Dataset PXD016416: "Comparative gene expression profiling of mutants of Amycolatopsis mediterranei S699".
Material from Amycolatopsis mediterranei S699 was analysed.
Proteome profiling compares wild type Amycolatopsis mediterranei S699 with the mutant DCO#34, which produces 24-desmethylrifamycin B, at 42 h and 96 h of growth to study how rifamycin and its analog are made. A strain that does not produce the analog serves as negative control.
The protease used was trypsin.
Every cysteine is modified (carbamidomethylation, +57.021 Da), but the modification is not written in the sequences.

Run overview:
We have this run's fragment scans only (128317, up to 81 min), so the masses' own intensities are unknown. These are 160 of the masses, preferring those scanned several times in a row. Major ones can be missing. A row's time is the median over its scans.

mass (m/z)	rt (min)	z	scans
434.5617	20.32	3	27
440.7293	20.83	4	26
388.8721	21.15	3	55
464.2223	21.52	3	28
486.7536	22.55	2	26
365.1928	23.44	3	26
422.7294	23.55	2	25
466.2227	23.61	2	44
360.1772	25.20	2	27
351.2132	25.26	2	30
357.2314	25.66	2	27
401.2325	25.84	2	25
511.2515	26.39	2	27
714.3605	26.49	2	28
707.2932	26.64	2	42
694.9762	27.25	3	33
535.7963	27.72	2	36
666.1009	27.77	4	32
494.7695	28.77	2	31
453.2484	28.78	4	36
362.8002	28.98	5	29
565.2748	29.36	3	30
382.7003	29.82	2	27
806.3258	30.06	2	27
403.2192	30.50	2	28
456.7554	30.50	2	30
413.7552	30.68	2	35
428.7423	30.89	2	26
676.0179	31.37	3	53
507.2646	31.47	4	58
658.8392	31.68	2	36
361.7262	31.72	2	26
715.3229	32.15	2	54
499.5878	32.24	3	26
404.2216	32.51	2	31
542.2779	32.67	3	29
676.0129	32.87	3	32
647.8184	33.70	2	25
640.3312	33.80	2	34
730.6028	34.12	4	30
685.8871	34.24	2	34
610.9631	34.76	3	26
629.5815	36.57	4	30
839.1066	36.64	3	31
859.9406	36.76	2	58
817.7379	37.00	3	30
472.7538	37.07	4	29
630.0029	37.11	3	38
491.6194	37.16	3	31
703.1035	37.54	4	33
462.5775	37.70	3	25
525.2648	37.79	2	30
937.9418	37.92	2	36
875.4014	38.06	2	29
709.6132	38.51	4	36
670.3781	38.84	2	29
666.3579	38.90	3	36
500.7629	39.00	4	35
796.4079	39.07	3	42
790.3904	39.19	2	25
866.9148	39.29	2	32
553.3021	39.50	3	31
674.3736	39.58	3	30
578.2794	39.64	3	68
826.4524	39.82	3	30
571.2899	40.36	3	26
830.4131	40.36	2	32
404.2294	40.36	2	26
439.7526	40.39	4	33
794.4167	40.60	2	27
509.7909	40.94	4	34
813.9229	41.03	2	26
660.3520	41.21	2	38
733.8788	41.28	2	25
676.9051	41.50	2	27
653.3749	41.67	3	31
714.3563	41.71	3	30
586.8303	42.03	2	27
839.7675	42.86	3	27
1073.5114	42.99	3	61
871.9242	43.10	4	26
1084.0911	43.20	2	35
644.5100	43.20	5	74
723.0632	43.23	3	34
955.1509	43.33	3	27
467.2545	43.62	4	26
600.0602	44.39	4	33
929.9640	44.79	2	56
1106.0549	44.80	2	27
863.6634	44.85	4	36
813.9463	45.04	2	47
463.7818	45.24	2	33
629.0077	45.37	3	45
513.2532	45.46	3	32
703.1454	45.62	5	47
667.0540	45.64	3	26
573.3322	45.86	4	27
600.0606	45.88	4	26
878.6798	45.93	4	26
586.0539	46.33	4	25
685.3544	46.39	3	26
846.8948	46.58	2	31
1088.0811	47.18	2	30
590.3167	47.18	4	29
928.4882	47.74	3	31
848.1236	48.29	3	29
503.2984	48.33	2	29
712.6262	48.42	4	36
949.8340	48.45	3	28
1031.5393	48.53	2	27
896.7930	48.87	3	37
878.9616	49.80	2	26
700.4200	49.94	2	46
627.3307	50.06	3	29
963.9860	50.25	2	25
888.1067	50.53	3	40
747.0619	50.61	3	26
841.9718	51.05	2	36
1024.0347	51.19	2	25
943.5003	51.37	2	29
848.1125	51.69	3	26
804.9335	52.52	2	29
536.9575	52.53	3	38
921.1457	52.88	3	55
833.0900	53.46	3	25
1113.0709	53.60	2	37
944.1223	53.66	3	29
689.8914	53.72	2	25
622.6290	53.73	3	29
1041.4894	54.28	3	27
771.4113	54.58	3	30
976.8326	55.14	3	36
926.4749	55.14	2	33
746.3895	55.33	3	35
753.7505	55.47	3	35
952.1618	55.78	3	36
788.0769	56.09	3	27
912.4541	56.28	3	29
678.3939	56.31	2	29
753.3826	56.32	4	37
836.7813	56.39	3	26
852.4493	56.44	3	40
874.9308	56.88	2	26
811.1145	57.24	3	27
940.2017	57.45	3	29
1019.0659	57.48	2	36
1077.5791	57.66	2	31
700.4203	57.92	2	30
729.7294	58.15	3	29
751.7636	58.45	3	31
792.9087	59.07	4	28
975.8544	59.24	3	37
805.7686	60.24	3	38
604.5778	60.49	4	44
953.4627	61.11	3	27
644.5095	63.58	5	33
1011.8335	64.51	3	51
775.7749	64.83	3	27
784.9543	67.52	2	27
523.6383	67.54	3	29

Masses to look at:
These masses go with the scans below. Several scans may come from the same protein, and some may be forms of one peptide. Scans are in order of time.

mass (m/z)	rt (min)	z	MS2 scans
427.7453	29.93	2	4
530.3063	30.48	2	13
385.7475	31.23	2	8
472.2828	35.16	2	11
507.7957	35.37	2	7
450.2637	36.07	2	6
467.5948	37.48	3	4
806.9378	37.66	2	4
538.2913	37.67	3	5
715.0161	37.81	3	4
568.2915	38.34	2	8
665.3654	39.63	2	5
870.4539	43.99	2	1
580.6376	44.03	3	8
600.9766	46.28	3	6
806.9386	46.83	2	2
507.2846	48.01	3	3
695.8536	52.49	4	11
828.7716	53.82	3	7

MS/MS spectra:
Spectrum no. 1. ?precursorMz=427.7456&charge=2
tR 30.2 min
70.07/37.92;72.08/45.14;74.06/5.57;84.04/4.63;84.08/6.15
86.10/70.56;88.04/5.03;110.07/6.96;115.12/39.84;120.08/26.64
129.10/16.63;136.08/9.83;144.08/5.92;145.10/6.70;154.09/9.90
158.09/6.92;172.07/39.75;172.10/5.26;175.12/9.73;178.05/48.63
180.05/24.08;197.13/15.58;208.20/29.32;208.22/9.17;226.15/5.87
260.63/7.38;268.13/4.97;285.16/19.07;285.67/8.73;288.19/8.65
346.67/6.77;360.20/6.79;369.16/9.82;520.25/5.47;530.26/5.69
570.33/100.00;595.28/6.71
Candidates:
1) NGLPLGQR (confidence 30%)
2) other (confidence 70%)
Identified fragments: imm P (70.07), imm Q-NH3 (84.04), imm L/I (86.10), a2 (144.08), b2 (172.07), y1 (175.12), b3-NH3 (268.13), b3 (285.16), y5++ (285.67), y3 (360.20), y5 (570.33)

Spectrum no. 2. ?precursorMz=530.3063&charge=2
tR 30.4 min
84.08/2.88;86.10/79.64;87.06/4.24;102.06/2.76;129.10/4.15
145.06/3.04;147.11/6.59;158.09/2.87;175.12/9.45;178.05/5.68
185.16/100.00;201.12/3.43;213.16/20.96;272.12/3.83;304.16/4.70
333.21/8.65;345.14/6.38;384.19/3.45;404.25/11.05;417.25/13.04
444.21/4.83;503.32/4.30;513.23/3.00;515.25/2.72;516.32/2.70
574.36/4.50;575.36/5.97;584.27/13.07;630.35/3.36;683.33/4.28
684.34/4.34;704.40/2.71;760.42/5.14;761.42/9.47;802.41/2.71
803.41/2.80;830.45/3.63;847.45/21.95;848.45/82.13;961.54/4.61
Candidates:
1) VISGEAVASVK (confidence 99%)
Identified fragments: imm K-NH3 (84.08), imm L/I (86.10), imm E (102.06), y1-H2O (129.10), int(SG) (145.06), y1 (147.11), a2 (185.16), int(IS) (201.12), b2 (213.16), y3 (333.21), int(SGEA) (345.14), y4 (404.25), y5 (503.32), y6 (574.36), y8 (760.42), y9 (847.45)

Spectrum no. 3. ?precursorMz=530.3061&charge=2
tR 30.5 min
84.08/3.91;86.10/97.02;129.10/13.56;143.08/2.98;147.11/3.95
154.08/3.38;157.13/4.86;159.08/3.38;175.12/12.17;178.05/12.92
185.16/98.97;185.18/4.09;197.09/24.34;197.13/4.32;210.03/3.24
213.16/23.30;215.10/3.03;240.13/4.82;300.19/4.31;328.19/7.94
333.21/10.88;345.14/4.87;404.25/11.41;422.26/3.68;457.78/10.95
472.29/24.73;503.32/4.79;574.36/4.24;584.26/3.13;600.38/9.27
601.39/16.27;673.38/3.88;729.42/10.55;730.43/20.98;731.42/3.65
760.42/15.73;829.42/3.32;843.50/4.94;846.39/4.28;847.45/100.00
The same precursor as scan 2 and at about the same time. Recurring here: that scan's b2, y1, y3, y4, y5, y6, y8 and y9.
Candidates:
1) VISGEAVASVK (confidence 99%)
Identified fragments: imm K-NH3 (84.08), imm L/I (86.10), y1-H2O (129.10), y1 (147.11), int(AS) (159.08), a2 (185.16), b2 (213.16), b3 (300.19), y3 (333.21), int(SGEA) (345.14), y4 (404.25), y5 (503.32), y6 (574.36), y8 (760.42), y9 (847.45)

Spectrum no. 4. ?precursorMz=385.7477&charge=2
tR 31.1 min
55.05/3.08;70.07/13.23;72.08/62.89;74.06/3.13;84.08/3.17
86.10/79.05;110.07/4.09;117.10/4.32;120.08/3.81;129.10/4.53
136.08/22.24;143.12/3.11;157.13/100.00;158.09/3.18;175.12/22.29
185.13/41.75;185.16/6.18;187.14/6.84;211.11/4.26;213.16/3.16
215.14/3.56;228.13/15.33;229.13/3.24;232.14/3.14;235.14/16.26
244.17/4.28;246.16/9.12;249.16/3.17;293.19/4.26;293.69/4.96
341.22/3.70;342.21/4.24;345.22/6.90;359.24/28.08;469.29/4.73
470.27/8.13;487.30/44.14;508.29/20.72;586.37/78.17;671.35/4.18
Candidates:
1) AIVQIAR (confidence 80%)
2) ALVQLAR (confidence 10%)
Identified fragments for the first candidate: imm V (72.08), imm L/I (86.10), a2 (157.13), y1-NH3 (158.09), y1 (175.12), b2 (185.13), int(IV-CO) (185.16), int(IV) (213.16), int(VQ) (228.13), y2-NH3 (229.13), y2 (246.16), y5++ (293.69), int(IVQ) (341.22), y3-NH3 (342.21), y3 (359.24), y4-H2O (469.29), y4-NH3 (470.27), y4 (487.30), y5 (586.37)

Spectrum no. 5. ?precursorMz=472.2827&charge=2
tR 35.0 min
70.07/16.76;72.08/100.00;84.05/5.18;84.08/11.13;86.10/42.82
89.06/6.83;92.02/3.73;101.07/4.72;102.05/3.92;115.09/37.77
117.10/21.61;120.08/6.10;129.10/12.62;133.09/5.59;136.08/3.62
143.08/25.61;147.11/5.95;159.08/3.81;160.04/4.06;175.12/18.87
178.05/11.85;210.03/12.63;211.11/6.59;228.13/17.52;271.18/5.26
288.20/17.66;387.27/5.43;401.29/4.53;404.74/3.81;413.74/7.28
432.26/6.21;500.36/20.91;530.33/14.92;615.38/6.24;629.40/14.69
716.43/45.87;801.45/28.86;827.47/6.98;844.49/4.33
Candidates:
1) VQTDLVLR (confidence 99%)
Identified fragments: imm V (72.08), imm Q-NH3 (84.05), imm L/I (86.10), imm Q (101.07), y1 (175.12), b2-NH3 (211.11), b2 (228.13), y2-NH3 (271.18), y2 (288.20), y3 (387.27), y7-H2O++ (413.74), y4 (500.36), y5 (615.38), y6 (716.43), y7-NH3 (827.47), y7 (844.49)
Likely also present: AAGDVELLR, charge 2, m/z 472.26; its peaks: b2 (143.08), y3 (401.29), y4 (530.33), y5 (629.40), y7 (801.45)

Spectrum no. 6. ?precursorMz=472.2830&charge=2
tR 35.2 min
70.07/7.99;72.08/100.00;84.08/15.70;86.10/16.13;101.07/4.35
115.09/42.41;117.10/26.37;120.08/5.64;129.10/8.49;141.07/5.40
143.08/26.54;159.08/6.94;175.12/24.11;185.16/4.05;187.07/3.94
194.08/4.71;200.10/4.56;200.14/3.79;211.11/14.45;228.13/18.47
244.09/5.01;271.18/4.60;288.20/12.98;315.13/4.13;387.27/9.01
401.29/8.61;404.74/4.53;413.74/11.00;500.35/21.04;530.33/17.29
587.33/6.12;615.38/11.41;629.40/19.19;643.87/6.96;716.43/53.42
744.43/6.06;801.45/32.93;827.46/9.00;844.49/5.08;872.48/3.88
The same precursor as scan 5 and at about the same time. Shared peaks include that scan's b2, y1, y2, y3, y4, y5, y6 and y7.
Candidates:
1) VQTDLVLR (confidence 99%)
Identified fragments: imm V (72.08), imm L/I (86.10), imm Q (101.07), y1 (175.12), a2 (200.14), b2-NH3 (211.11), b2 (228.13), y2-NH3 (271.18), y2 (288.20), y3 (387.27), y7-H2O++ (413.74), y4 (500.35), y5 (615.38), y6 (716.43), y7-NH3 (827.46), y7 (844.49)
Likely also present: AAGDVELLR, charge 2, m/z 472.26; its peaks: b2 (143.08), b3 (200.10), b4 (315.13), y3 (401.29), y4 (530.33), y5 (629.40), y6 (744.43), y7 (801.45), y8 (872.48)

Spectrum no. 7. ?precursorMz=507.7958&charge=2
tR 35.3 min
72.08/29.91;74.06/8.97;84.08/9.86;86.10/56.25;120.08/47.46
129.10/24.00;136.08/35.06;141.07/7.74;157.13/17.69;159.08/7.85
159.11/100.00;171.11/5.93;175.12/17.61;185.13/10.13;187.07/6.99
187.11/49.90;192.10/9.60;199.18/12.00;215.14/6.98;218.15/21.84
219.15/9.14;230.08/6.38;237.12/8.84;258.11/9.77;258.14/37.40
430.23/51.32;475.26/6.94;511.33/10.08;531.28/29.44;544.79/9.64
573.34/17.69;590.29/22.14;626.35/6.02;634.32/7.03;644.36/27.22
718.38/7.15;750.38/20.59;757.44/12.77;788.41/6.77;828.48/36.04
Candidates:
1) SVALLTPDAK (confidence 99%)
Identified fragments: imm V (72.08), imm T (74.06), imm K-NH3 (84.08), imm L/I (86.10), y1-H2O (129.10), int(AL-CO) (157.13), int(DA-CO) (159.08), a2 (159.11), int(VA) (171.11), int(AL) (185.13), int(DA) (187.07), b2 (187.11), int(LT) (215.14), y2 (218.15), b3 (258.14), y4 (430.23), y5 (531.28), y6-H2O (626.35), y6 (644.36), y7 (757.44), y8 (828.48)

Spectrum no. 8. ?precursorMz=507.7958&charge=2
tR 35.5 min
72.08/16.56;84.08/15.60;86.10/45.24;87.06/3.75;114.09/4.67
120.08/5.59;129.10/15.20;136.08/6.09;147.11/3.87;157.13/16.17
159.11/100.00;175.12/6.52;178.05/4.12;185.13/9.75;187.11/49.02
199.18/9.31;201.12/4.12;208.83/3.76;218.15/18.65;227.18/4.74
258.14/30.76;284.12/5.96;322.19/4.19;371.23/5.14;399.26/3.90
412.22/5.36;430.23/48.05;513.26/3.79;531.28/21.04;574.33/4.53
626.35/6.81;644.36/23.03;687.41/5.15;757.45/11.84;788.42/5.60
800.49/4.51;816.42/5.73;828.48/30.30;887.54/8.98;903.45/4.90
The same precursor as scan 7 and at about the same time. Shared peaks include scan 7's b2, b3, y2, y4, y5, y6, y7 and y8.
Candidates:
1) SVALLTPDAK (confidence 99%)
Identified fragments: imm V (72.08), imm K-NH3 (84.08), imm L/I (86.10), y1-H2O (129.10), y1 (147.11), int(AL-CO) (157.13), a2 (159.11), int(AL) (185.13), b2 (187.11), int(LL-CO) (199.18), y2-NH3 (201.12), y2 (218.15), int(LL) (227.18), b3 (258.14), int(PDA) (284.12), b4 (371.23), int(ALLT) (399.26), y4-H2O (412.22), y4 (430.23), y5-H2O (513.26), y5 (531.28), y6-H2O (626.35), y6 (644.36), y7 (757.45), y8 (828.48)
Likely also present: KSLLQLASR, charge 2, m/z 508.32; its peaks: y1 (175.12), y5 (574.33), y6 (687.41), y7 (800.49), y8 (887.54)

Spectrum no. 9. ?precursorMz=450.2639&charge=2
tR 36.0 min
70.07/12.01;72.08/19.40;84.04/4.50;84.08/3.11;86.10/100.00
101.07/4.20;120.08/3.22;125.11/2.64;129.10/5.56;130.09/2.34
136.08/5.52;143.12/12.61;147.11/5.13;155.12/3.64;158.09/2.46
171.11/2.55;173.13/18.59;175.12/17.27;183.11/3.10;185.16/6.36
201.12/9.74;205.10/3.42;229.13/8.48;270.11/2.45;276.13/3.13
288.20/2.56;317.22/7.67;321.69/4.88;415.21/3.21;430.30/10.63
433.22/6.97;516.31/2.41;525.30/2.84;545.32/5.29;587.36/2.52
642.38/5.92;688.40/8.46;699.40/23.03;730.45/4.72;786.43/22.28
Candidates:
1) LSGPDLGIK (confidence 99%)
Identified fragments: imm P (70.07), imm K-NH3 (84.08), imm L/I (86.10), y1-H2O (129.10), y1-NH3 (130.09), int(LG-CO) (143.12), y1 (147.11), int(LG) (171.11), a2 (173.13), b2-H2O (183.11), b2 (201.12), int(GPD) (270.11), y3 (317.22), y6++ (321.69), y4 (430.30), y5 (545.32), y6 (642.38), y7 (699.40), y8 (786.43)

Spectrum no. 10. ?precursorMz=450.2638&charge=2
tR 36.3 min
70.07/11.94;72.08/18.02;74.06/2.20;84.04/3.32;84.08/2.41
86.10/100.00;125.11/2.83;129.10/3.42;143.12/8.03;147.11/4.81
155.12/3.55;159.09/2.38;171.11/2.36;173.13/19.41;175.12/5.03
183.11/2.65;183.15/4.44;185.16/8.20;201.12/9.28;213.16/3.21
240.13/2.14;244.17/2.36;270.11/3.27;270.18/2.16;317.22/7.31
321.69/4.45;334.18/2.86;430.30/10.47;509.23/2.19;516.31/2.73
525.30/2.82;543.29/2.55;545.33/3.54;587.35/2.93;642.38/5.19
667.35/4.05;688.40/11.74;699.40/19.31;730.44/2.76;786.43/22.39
The same precursor as scan 9 and at about the same time. Recurring here: scan 9's y1, y3, y4, y5, y6, y6++, y7 and y8.
Candidates:
1) LSGPDLGIK (confidence 99%)
Identified fragments: imm P (70.07), imm K-NH3 (84.08), imm L/I (86.10), y1-H2O (129.10), int(LG-CO) (143.12), y1 (147.11), int(LG) (171.11), a2 (173.13), b2-H2O (183.11), b2 (201.12), b3-H2O (240.13), int(GPD) (270.11), y3 (317.22), y6++ (321.69), y4 (430.30), y5 (545.33), y6 (642.38), y7 (699.40), y8 (786.43)

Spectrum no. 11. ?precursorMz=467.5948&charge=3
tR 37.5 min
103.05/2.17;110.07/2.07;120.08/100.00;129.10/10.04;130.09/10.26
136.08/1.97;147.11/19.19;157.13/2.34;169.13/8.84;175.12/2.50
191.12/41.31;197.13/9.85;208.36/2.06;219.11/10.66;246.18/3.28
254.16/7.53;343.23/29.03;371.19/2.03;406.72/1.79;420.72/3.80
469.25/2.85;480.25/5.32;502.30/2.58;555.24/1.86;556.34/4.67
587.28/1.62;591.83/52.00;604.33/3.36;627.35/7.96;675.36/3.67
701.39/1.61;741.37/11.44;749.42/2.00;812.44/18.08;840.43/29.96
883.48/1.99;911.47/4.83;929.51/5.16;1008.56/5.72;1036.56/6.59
Candidates:
1) FAPRPEFGGVPVK (confidence 99%)
Identified fragments: imm F (120.08), y1-H2O (129.10), y1-NH3 (130.09), y1 (147.11), int(VP-CO) (169.13), a2 (191.12), int(VP) (197.13), b2 (219.11), y2 (246.18), int(PR) (254.16), y3 (343.23), int(PRPE) (480.25), y6 (556.34), int(PEFGGV) (587.28), y11++ (591.83), y12++ (627.35), y9 (929.51)

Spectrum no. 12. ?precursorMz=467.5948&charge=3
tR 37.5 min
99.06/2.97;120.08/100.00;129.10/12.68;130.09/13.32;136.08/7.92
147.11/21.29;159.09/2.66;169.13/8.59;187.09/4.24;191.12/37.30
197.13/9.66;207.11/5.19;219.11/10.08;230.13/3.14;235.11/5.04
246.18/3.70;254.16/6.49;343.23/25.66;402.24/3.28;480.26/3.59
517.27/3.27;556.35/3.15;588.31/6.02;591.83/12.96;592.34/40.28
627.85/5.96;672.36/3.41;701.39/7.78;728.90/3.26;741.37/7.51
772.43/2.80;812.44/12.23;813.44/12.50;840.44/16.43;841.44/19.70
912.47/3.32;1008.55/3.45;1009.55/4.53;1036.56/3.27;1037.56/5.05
Same precursor as scan 11 and at about the same time. Shared peaks include that scan's b2, y1, y2, y3, y6 and y11++.
Candidates:
1) FAPRPEFGGVPVK (confidence 90%)
Identified fragments: imm F (120.08), y1-H2O (129.10), y1-NH3 (130.09), y1 (147.11), int(VP-CO) (169.13), a2 (191.12), int(VP) (197.13), b2 (219.11), y2 (246.18), int(PR) (254.16), y3 (343.23), int(PRPE) (480.26), y6 (556.35), y11++ (591.83)

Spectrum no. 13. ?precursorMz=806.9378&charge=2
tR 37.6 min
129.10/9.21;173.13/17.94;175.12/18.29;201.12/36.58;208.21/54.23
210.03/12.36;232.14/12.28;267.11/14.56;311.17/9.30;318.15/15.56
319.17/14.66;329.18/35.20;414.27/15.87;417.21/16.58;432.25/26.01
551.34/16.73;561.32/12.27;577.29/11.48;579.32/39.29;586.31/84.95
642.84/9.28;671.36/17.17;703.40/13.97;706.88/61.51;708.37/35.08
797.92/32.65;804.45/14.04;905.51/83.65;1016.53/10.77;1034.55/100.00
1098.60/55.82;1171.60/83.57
Candidates:
1) SLAGLHETTTAVISGR (confidence 99%)
Identified fragments: a2 (173.13), y1 (175.12), b2 (201.12), y2 (232.14), int(HE) (267.11), b4-H2O (311.17), y3 (319.17), b4 (329.18), y4 (432.25), b6-H2O (561.32), y11-H2O++ (577.29), b6 (579.32), y11++ (586.31), y12++ (642.84), y13++ (671.36), y7 (703.40), y14++ (706.88), b7 (708.37), precursor-H2O++ (797.92), y8 (804.45), y9 (905.51), y10-H2O (1016.53), y10 (1034.55), y11 (1171.60)

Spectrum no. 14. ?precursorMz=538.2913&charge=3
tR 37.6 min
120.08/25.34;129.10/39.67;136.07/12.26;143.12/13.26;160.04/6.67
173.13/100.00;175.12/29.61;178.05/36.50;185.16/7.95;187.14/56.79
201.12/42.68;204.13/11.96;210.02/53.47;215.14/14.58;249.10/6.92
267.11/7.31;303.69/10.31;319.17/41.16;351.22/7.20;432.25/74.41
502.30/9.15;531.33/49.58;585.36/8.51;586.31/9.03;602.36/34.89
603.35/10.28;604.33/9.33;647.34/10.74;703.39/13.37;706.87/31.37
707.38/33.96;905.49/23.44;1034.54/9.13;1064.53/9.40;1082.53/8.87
The same neutral mass as scan 13, in a different charge state and at about the same time. Recurring here: scan 13's y1, y3, y4, y7, y9, y10, y11++ and y14++.
Candidates:
1) SLAGLHETTTAVISGR (confidence 99%)
Identified fragments: a2 (173.13), y1 (175.12), b2 (201.12), int(HE-H2O) (249.10), int(HE) (267.11), y3 (319.17), y4 (432.25), y5 (531.33), y11++ (586.31), y6 (602.36), y7 (703.39), y14++ (706.87), y14++ 13C (707.38), y9 (905.49), y10 (1034.54), b11-H2O (1064.53), b11 (1082.53)

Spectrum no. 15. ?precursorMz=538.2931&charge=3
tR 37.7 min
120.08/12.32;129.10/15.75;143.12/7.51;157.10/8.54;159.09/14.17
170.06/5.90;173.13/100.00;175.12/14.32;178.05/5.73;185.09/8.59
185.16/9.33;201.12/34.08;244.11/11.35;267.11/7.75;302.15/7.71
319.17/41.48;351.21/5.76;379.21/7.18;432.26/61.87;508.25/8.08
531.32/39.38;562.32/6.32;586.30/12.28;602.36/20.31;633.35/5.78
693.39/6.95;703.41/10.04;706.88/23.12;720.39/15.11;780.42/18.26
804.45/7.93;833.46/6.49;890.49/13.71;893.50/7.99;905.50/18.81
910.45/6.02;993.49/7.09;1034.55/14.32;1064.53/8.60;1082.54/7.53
The same neutral mass as scan 13, in a different charge state and at about the same time. The peaks in common include scan 13's y3, y4, y7, y8, y9, y10, y11++ and y14++.
Candidates:
1) SLAGLHETTTAVISGR (confidence 99%)
Identified fragments: a2 (173.13), y1 (175.12), b2 (201.12), int(HE) (267.11), y3-NH3 (302.15), y3 (319.17), int(AGLH) (379.21), y4 (432.26), y5 (531.32), y11++ (586.30), y6 (602.36), y7 (703.41), y14++ (706.88), y8 (804.45), y9 (905.50), b9 (910.45), b10-H2O (993.49), y10 (1034.55), b11-H2O (1064.53), b11 (1082.54)
Likely also present: WGLSAAGSVTK, charge 2, m/z 538.79; its peaks: b2 (244.11), y6 (562.32), y7 (633.35), y8 (720.39), y10 (890.49)

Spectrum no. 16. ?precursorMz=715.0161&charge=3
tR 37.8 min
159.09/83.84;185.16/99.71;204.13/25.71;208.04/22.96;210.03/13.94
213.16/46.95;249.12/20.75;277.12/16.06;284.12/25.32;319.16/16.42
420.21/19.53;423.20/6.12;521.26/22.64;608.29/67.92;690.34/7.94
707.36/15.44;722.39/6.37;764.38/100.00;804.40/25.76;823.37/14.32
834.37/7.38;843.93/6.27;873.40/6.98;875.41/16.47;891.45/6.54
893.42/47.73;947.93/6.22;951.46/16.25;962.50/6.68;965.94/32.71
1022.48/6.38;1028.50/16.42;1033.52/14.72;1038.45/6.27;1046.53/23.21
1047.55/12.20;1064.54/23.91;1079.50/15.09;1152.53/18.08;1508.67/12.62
Candidates:
1) VLADVHSGPSTWEGVSTTDGK (confidence 99%)
Identified fragments: imm W (159.09), a2 (185.16), y2 (204.13), b2 (213.16), y3 (319.16), y4 (420.21), int(ADVH) (423.20), y5 (521.26), y6 (608.29), b13++ (690.34), y7 (707.36), b7 (722.39), y8 (764.38), y16++ (823.37), y9-H2O (875.41), y9 (893.42), y19++ (965.94), y20++ (1022.48), b11-H2O (1046.53), b11 (1064.54), y10 (1079.50), y15 (1508.67)

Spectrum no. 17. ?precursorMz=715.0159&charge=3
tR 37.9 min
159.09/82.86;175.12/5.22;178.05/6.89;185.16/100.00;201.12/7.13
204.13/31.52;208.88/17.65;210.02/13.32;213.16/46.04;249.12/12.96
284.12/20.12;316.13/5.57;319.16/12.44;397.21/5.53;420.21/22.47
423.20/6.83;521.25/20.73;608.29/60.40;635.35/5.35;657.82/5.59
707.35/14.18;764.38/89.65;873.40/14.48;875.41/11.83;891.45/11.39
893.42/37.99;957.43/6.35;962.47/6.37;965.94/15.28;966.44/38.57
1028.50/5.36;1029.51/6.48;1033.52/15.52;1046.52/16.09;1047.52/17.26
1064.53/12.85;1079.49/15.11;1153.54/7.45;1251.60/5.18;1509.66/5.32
Same precursor as scan 16 and at about the same time. Recurring here: scan 16's y4, y5, y6, y7, y8, y9, y10 and y19++.
Candidates:
1) VLADVHSGPSTWEGVSTTDGK (confidence 99%)
Identified fragments: imm W (159.09), a2 (185.16), y2 (204.13), b2 (213.16), y3 (319.16), y4 (420.21), int(ADVH) (423.20), y5 (521.25), y6 (608.29), b6 (635.35), y7 (707.35), y8 (764.38), y9-H2O (875.41), y9 (893.42), y19-NH3++ (957.43), y19++ (965.94), b11-H2O (1046.52), b11-H2O 13C (1047.52), b11 (1064.53), y10 (1079.49)

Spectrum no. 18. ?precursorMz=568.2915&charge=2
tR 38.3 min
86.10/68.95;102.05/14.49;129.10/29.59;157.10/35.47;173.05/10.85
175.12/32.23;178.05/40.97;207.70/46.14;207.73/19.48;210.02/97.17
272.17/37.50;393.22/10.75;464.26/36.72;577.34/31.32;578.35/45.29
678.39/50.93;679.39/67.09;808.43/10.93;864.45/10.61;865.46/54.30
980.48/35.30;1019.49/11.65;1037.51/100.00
Candidates:
1) VGDGETLAAFR (confidence 99%)
Identified fragments: imm L/I (86.10), imm E (102.05), a2 (129.10), b2 (157.10), y1 (175.12), y3 (393.22), y4 (464.26), y5 (577.34), y6 (678.39), y8 (864.45), y10-NH3 (1019.49)

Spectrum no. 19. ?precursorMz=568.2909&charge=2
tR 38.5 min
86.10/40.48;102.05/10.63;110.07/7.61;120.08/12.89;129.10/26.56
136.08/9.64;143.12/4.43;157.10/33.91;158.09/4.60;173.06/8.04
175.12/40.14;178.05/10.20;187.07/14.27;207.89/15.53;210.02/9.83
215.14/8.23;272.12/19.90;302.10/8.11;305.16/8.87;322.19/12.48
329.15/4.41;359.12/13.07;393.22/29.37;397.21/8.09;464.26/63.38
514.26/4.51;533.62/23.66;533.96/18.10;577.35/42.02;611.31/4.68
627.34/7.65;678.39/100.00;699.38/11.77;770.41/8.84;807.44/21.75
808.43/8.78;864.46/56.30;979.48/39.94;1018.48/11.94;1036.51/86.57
Same precursor as scan 18 and at about the same time. Shared peaks include that scan's b2, y1, y3, y4, y5, y6 and y8.
Candidates:
1) VGDGETLAAFR (confidence 99%)
Identified fragments: imm L/I (86.10), imm E (102.05), imm F (120.08), a2 (129.10), b2 (157.10), y1-NH3 (158.09), int(GD) (173.06), y1 (175.12), int(GE) (187.07), int(TL) (215.14), b3 (272.12), int(DGE) (302.10), y2-NH3 (305.16), y2 (322.19), b4 (329.15), int(GDGE) (359.12), y3 (393.22), y4 (464.26), y5 (577.35), y6 (678.39), y7 (807.44), y8 (864.46), y9 (979.48), y10 (1036.51)

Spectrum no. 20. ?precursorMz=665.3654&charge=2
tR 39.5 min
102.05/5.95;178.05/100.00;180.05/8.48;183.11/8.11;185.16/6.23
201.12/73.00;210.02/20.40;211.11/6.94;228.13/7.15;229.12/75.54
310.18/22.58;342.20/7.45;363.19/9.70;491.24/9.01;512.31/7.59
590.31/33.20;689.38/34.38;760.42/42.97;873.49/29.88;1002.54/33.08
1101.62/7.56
Candidates:
1) EVVELAVVQTDK (confidence 99%)
Identified fragments: a1 (102.05), a2 (201.12), b2-H2O (211.11), int(VQ) (228.13), b2 (229.12), b3-H2O (310.18), int(VEL) (342.20), y3 (363.19), y4 (491.24), y5 (590.31), y6 (689.38), y7 (760.42), y8 (873.49), y9 (1002.54), y10 (1101.62)

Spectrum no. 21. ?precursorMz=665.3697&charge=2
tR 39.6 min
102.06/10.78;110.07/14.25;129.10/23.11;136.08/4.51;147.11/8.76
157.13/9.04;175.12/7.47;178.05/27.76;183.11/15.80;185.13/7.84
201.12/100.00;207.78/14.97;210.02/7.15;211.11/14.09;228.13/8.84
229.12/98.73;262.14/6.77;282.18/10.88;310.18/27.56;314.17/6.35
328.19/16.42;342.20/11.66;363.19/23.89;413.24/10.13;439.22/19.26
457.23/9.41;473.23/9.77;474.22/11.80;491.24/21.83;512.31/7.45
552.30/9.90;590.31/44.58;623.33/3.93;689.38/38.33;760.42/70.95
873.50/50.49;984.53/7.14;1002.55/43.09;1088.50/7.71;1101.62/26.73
The same precursor as scan 20 and at about the same time. Recurring here: that scan's y3, y4, y5, y6, y7, y8, y9 and y10.
Candidates:
1) EVVELAVVQTDK (confidence 99%)
Identified fragments: a1 (102.06), y1-H2O (129.10), y1 (147.11), int(LA-CO) (157.13), int(LA) (185.13), a2 (201.12), b2-H2O (211.11), int(VQ) (228.13), b2 (229.12), y2 (262.14), b3-H2O (310.18), int(ELA) (314.17), b3 (328.19), int(VEL) (342.20), y3 (363.19), int(VELA) (413.24), b4-H2O (439.22), b4 (457.23), y4-H2O (473.23), y4-NH3 (474.22), y4 (491.24), b5-H2O (552.30), y5 (590.31), b6-H2O (623.33), y6 (689.38), y7 (760.42), y8 (873.50), y9-H2O (984.53), y9 (1002.55), y10 (1101.62)

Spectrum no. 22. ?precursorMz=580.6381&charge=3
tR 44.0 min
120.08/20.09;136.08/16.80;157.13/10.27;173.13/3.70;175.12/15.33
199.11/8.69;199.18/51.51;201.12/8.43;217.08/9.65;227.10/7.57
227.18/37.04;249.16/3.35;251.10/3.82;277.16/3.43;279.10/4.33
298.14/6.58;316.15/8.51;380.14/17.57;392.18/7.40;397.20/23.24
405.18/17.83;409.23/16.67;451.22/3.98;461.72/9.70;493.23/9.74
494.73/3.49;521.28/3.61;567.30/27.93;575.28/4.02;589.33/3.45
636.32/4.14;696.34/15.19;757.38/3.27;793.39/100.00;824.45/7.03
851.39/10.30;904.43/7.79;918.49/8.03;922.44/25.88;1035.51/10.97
Candidates:
1) LLVTDYLEPESAPHR (confidence 99%)
Identified fragments: imm Y (136.08), int(VT-CO) (173.13), y1 (175.12), int(EP-CO) (199.11), a2 (199.18), int(VT) (201.12), int(TD) (217.08), int(EP) (227.10), b2 (227.18), int(YL-CO) (249.16), int(DY-CO) (251.10), int(YL) (277.16), int(DY) (279.10), int(VTD-H2O) (298.14), int(VTD) (316.15), int(TDY) (380.14), int(DYL) (392.18), y7++ (397.20), y3 (409.23), y8++ (461.72), int(TDYL) (493.23), y5 (567.30), y6 (696.34), y7 (793.39), y8-H2O (904.43), y8 (922.44), y9 (1035.51)

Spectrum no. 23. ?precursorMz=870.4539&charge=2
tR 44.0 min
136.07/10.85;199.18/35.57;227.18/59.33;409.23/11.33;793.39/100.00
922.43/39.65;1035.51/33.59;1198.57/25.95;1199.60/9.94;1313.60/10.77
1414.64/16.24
Same neutral mass as scan 22, in a different charge state and at about the same time. The peaks in common include scan 22's b2, y3, y7, y8 and y9.
Candidates:
1) LLVTDYLEPESAPHR (confidence 99%)
Identified fragments: imm Y (136.07), a2 (199.18), b2 (227.18), y3 (409.23), y7 (793.39), y8 (922.43), y9 (1035.51), y10 (1198.57), y11 (1313.60), y12 (1414.64)

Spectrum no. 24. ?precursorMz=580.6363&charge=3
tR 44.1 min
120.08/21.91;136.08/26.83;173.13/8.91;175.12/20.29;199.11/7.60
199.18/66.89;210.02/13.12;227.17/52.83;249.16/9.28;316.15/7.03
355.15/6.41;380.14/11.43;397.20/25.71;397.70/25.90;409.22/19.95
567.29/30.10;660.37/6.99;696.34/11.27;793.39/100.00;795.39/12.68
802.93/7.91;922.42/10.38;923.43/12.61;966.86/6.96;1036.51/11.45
Same precursor as scan 22 and at about the same time. Shared peaks include that scan's b2, y1, y3, y5, y6, y7, y7++ and y8.
Candidates:
1) LLVTDYLEPESAPHR (confidence 99%)
Identified fragments: imm Y (136.08), y1 (175.12), a2 (199.18), b2 (227.17), int(VTD) (316.15), int(TDY) (380.14), y7++ (397.20), y7++ 13C (397.70), y3 (409.22), y5 (567.29), y6 (696.34), y7 (793.39), y8 (922.42)

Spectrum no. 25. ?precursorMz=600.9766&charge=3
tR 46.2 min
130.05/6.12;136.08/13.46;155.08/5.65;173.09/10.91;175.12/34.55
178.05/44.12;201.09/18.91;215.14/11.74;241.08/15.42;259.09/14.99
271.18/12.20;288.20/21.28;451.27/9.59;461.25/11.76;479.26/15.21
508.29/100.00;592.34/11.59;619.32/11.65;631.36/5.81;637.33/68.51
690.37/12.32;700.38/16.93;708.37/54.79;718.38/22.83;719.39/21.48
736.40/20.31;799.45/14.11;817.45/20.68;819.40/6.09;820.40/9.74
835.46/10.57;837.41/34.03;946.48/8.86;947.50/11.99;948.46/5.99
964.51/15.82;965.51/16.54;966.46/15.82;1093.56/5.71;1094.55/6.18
Candidates:
1) ELVHLGSVEEAEGYLR (confidence 99%)
Identified fragments: imm Y (136.08), int(EA-CO) (173.09), y1 (175.12), int(EA) (201.09), a2 (215.14), int(EE-H2O) (241.08), int(EE) (259.09), y2-NH3 (271.18), y2 (288.20), y3 (451.27), b4-H2O (461.25), b4 (479.26), y4 (508.29), b5 (592.34), y5-H2O (619.32), b6-H2O (631.36), y5 (637.33), y6 (708.37), b7-H2O (718.38), b7 (736.40), b8-H2O (817.45), y7-H2O (819.40), b8 (835.46), y7 (837.41), b9 (964.51), b9 13C (965.51), y8 (966.46), b10 (1093.56)

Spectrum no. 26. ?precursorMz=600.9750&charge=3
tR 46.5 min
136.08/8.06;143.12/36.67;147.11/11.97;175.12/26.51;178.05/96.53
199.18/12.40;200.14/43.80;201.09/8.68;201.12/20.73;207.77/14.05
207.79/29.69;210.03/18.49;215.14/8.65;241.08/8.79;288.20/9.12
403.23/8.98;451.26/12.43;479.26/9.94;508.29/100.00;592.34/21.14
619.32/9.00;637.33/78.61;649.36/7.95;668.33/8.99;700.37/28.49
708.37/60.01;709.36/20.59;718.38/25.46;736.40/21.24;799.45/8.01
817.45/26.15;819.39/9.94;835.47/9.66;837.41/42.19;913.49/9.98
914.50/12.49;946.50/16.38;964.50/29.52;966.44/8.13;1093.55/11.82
The same precursor as scan 25 and at about the same time. The peaks in common include that scan's y1, y2, y3, y4, y5, y6, y7 and y8.
Candidates:
1) ELVHLGSVEEAEGYLR (confidence 99%)
Identified fragments: imm Y (136.08), y1 (175.12), int(EA) (201.09), a2 (215.14), y2 (288.20), y3 (451.26), b4 (479.26), y4 (508.29), b5 (592.34), y5-H2O (619.32), y5 (637.33), b6 (649.36), y6 (708.37), b7-H2O (718.38), b7 (736.40), b8-H2O (817.45), y7-H2O (819.39), b8 (835.47), y7 (837.41), b9-H2O (946.50), b9 (964.50), y8 (966.44), b10 (1093.55)

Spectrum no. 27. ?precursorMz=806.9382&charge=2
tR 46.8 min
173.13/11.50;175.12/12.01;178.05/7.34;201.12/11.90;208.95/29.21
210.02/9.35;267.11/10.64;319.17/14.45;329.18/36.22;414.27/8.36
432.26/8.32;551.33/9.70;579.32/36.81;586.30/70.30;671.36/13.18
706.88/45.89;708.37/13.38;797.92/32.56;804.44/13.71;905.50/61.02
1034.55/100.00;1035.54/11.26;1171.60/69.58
The same precursor as scan 13, but 9 min later. The peaks in common include that scan's y4, y8, y9, y10, y11, y11++, y13++ and y14++.
Candidates:
1) SLAGLHETTTAVISGR (confidence 99%)
Identified fragments: a2 (173.13), y1 (175.12), b2 (201.12), int(HE) (267.11), y3 (319.17), b4 (329.18), y4 (432.26), a6 (551.33), b6 (579.32), y11++ (586.30), y13++ (671.36), y14++ (706.88), b7 (708.37), precursor-H2O++ (797.92), y8 (804.44), y9 (905.50), y10 (1034.55), y11 (1171.60)

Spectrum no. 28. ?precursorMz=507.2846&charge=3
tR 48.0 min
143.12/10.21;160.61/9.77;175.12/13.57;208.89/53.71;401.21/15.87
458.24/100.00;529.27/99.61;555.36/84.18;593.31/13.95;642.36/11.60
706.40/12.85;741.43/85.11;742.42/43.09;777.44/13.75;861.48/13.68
Candidates:
1) WLHGVLATLAGPER (confidence 99%)
Identified fragments: y1 (175.12), y3 (401.21), y4 (458.24), y5 (529.27), b5 (593.31), y6 (642.36), b6 (706.40), b7 (777.44)

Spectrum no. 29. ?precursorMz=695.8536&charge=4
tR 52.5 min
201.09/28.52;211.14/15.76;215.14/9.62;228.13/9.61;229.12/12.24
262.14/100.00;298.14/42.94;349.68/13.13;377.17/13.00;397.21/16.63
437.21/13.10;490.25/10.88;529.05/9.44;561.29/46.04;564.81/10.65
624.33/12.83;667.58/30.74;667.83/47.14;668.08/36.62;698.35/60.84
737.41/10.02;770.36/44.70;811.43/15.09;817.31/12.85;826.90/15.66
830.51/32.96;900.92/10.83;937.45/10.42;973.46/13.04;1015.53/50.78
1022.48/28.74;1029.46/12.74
Candidates:
1) LPAEVNLVGSHGSEFDIGFIHALDDK (confidence 90%)
Identified fragments: int(AE) (201.09), b2 (211.14), int(NL) (228.13), int(EV) (229.12), y2 (262.14), int(PAE) (298.14), y6++ (349.68), y3 (377.17), y7-H2O++ (397.21), int(HALD) (437.21), y4 (490.25), y5 (561.29), y10++ (564.81), b6 (624.33), y25++++ (667.58), y25++++ 13C (667.83), y25++++ 13C2 (668.08), y6 (698.35), b7 (737.41), y7 (811.43), b16++ (826.90), y16++ (900.92), y9 (1015.53), y19++ (1022.48)

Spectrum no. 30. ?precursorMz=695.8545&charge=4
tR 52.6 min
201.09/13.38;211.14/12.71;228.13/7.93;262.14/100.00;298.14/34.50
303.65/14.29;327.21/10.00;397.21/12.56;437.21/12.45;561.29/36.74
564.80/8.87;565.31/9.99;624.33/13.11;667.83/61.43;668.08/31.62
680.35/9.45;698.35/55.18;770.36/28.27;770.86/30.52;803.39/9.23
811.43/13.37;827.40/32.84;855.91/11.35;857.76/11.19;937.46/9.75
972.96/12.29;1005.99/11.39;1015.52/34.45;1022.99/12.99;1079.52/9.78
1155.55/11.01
Same precursor as scan 29 and at about the same time. Recurring here: that scan's b2, b6, y2, y5, y6, y7, y9 and y10++.
Candidates:
1) LPAEVNLVGSHGSEFDIGFIHALDDK (confidence 90%)
Identified fragments: int(AE) (201.09), b2 (211.14), int(NL) (228.13), y2 (262.14), int(PAE) (298.14), y7-H2O++ (397.21), int(HALD) (437.21), y5 (561.29), y10++ (564.80), y10++ 13C (565.31), b6 (624.33), y6 (698.35), y7 (811.43), y18++ (972.96), y9 (1015.52)

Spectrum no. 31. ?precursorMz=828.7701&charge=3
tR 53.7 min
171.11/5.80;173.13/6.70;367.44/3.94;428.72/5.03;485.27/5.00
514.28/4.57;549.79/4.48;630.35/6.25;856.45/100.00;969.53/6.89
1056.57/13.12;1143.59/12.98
Candidates:
1) GLVNTDTGGVLAAATSSLPEEIGGVR (confidence 90%)
Identified fragments: b2 (171.11), y8++ (428.72), b5 (485.27), y6 (630.35), y8 (856.45), y9 (969.53), y10 (1056.57), y11 (1143.59)

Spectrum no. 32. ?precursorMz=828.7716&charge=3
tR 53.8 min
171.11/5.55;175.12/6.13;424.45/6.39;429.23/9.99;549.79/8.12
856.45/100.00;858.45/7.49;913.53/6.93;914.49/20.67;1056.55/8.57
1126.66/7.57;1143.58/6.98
The same precursor as scan 31 and at about the same time. Shared peaks include scan 31's b2, y8, y10 and y11.
Candidates:
1) GLVNTDTGGVLAAATSSLPEEIGGVR (confidence 60%)
2) other (confidence 40%)
Identified fragments: b2 (171.11), y1 (175.12), y8 (856.45), y10 (1056.55), y11 (1143.58)

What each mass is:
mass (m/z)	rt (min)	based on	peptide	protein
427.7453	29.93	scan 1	NGLPLGQR (only a guess)	Trehalose-phosphatase/glycoside hydrolase (A0A9R0UDW9), if the peptide is right
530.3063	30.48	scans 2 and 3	VISGEAVASVK	Trehalose-phosphatase/glycoside hydrolase (A0A9R0UDW9)
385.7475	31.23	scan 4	AIVQIAR (I or L uncertain)	Trehalose-phosphatase/glycoside hydrolase (A0A9R0UDW9)
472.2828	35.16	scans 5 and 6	VQTDLVLR	Trehalose-phosphatase/glycoside hydrolase (A0A9R0UDW9)
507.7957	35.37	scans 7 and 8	SVALLTPDAK	Trehalose-phosphatase/glycoside hydrolase (A0A9R0UDW9)
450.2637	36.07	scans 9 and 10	LSGPDLGIK	Trehalose-phosphatase/glycoside hydrolase (A0A9R0UDW9)
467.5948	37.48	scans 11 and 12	FAPRPEFGGVPVK	Trehalose-phosphatase/glycoside hydrolase (A0A9R0UDW9)
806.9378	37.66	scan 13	SLAGLHETTTAVISGR	Trehalose-phosphatase/glycoside hydrolase (A0A9R0UDW9)
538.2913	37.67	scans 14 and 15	SLAGLHETTTAVISGR	Trehalose-phosphatase/glycoside hydrolase (A0A9R0UDW9)
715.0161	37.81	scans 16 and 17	VLADVHSGPSTWEGVSTTDGK	Trehalose-phosphatase/glycoside hydrolase (A0A9R0UDW9)
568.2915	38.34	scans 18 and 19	VGDGETLAAFR	Trehalose-phosphatase/glycoside hydrolase (A0A9R0UDW9)
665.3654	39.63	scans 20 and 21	EVVELAVVQTDK	Trehalose-phosphatase/glycoside hydrolase (A0A9R0UDW9)
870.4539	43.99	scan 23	LLVTDYLEPESAPHR	Trehalose-phosphatase/glycoside hydrolase (A0A9R0UDW9)
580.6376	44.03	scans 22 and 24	LLVTDYLEPESAPHR	Trehalose-phosphatase/glycoside hydrolase (A0A9R0UDW9)
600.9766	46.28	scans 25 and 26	ELVHLGSVEEAEGYLR	Trehalose-phosphatase/glycoside hydrolase (A0A9R0UDW9)
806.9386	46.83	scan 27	SLAGLHETTTAVISGR	Trehalose-phosphatase/glycoside hydrolase (A0A9R0UDW9)
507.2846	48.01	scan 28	WLHGVLATLAGPER	Trehalose-phosphatase/glycoside hydrolase (A0A9R0UDW9)
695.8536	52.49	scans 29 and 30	LPAEVNLVGSHGSEFDIGFIHALDDK	Trehalose-phosphatase/glycoside hydrolase (A0A9R0UDW9)
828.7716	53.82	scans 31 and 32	GLVNTDTGGVLAAATSSLPEEIGGVR	Trehalose-phosphatase/glycoside hydrolase (A0A9R0UDW9)

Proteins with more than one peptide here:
- Scans 2, 3, 4, 5, 6, 7, 8, 9, 10, 11, 12, 13, 14, 15, 16, 17, 18, 19, 20, 21, 22, 23, 24, 25, 26, 27, 28, 29, 30 and 31: 15 peptides of Trehalose-phosphatase/glycoside hydrolase (RAM_44495, A0A9R0UDW9). These scans cover residues 14-20, 56-71, 82-107, 153-185, 217-236, 277-286, 342-356, 362-385, 475-482, 489-514 and 532-561 of its 844 residues. Scans 1 and 32 may belong here too.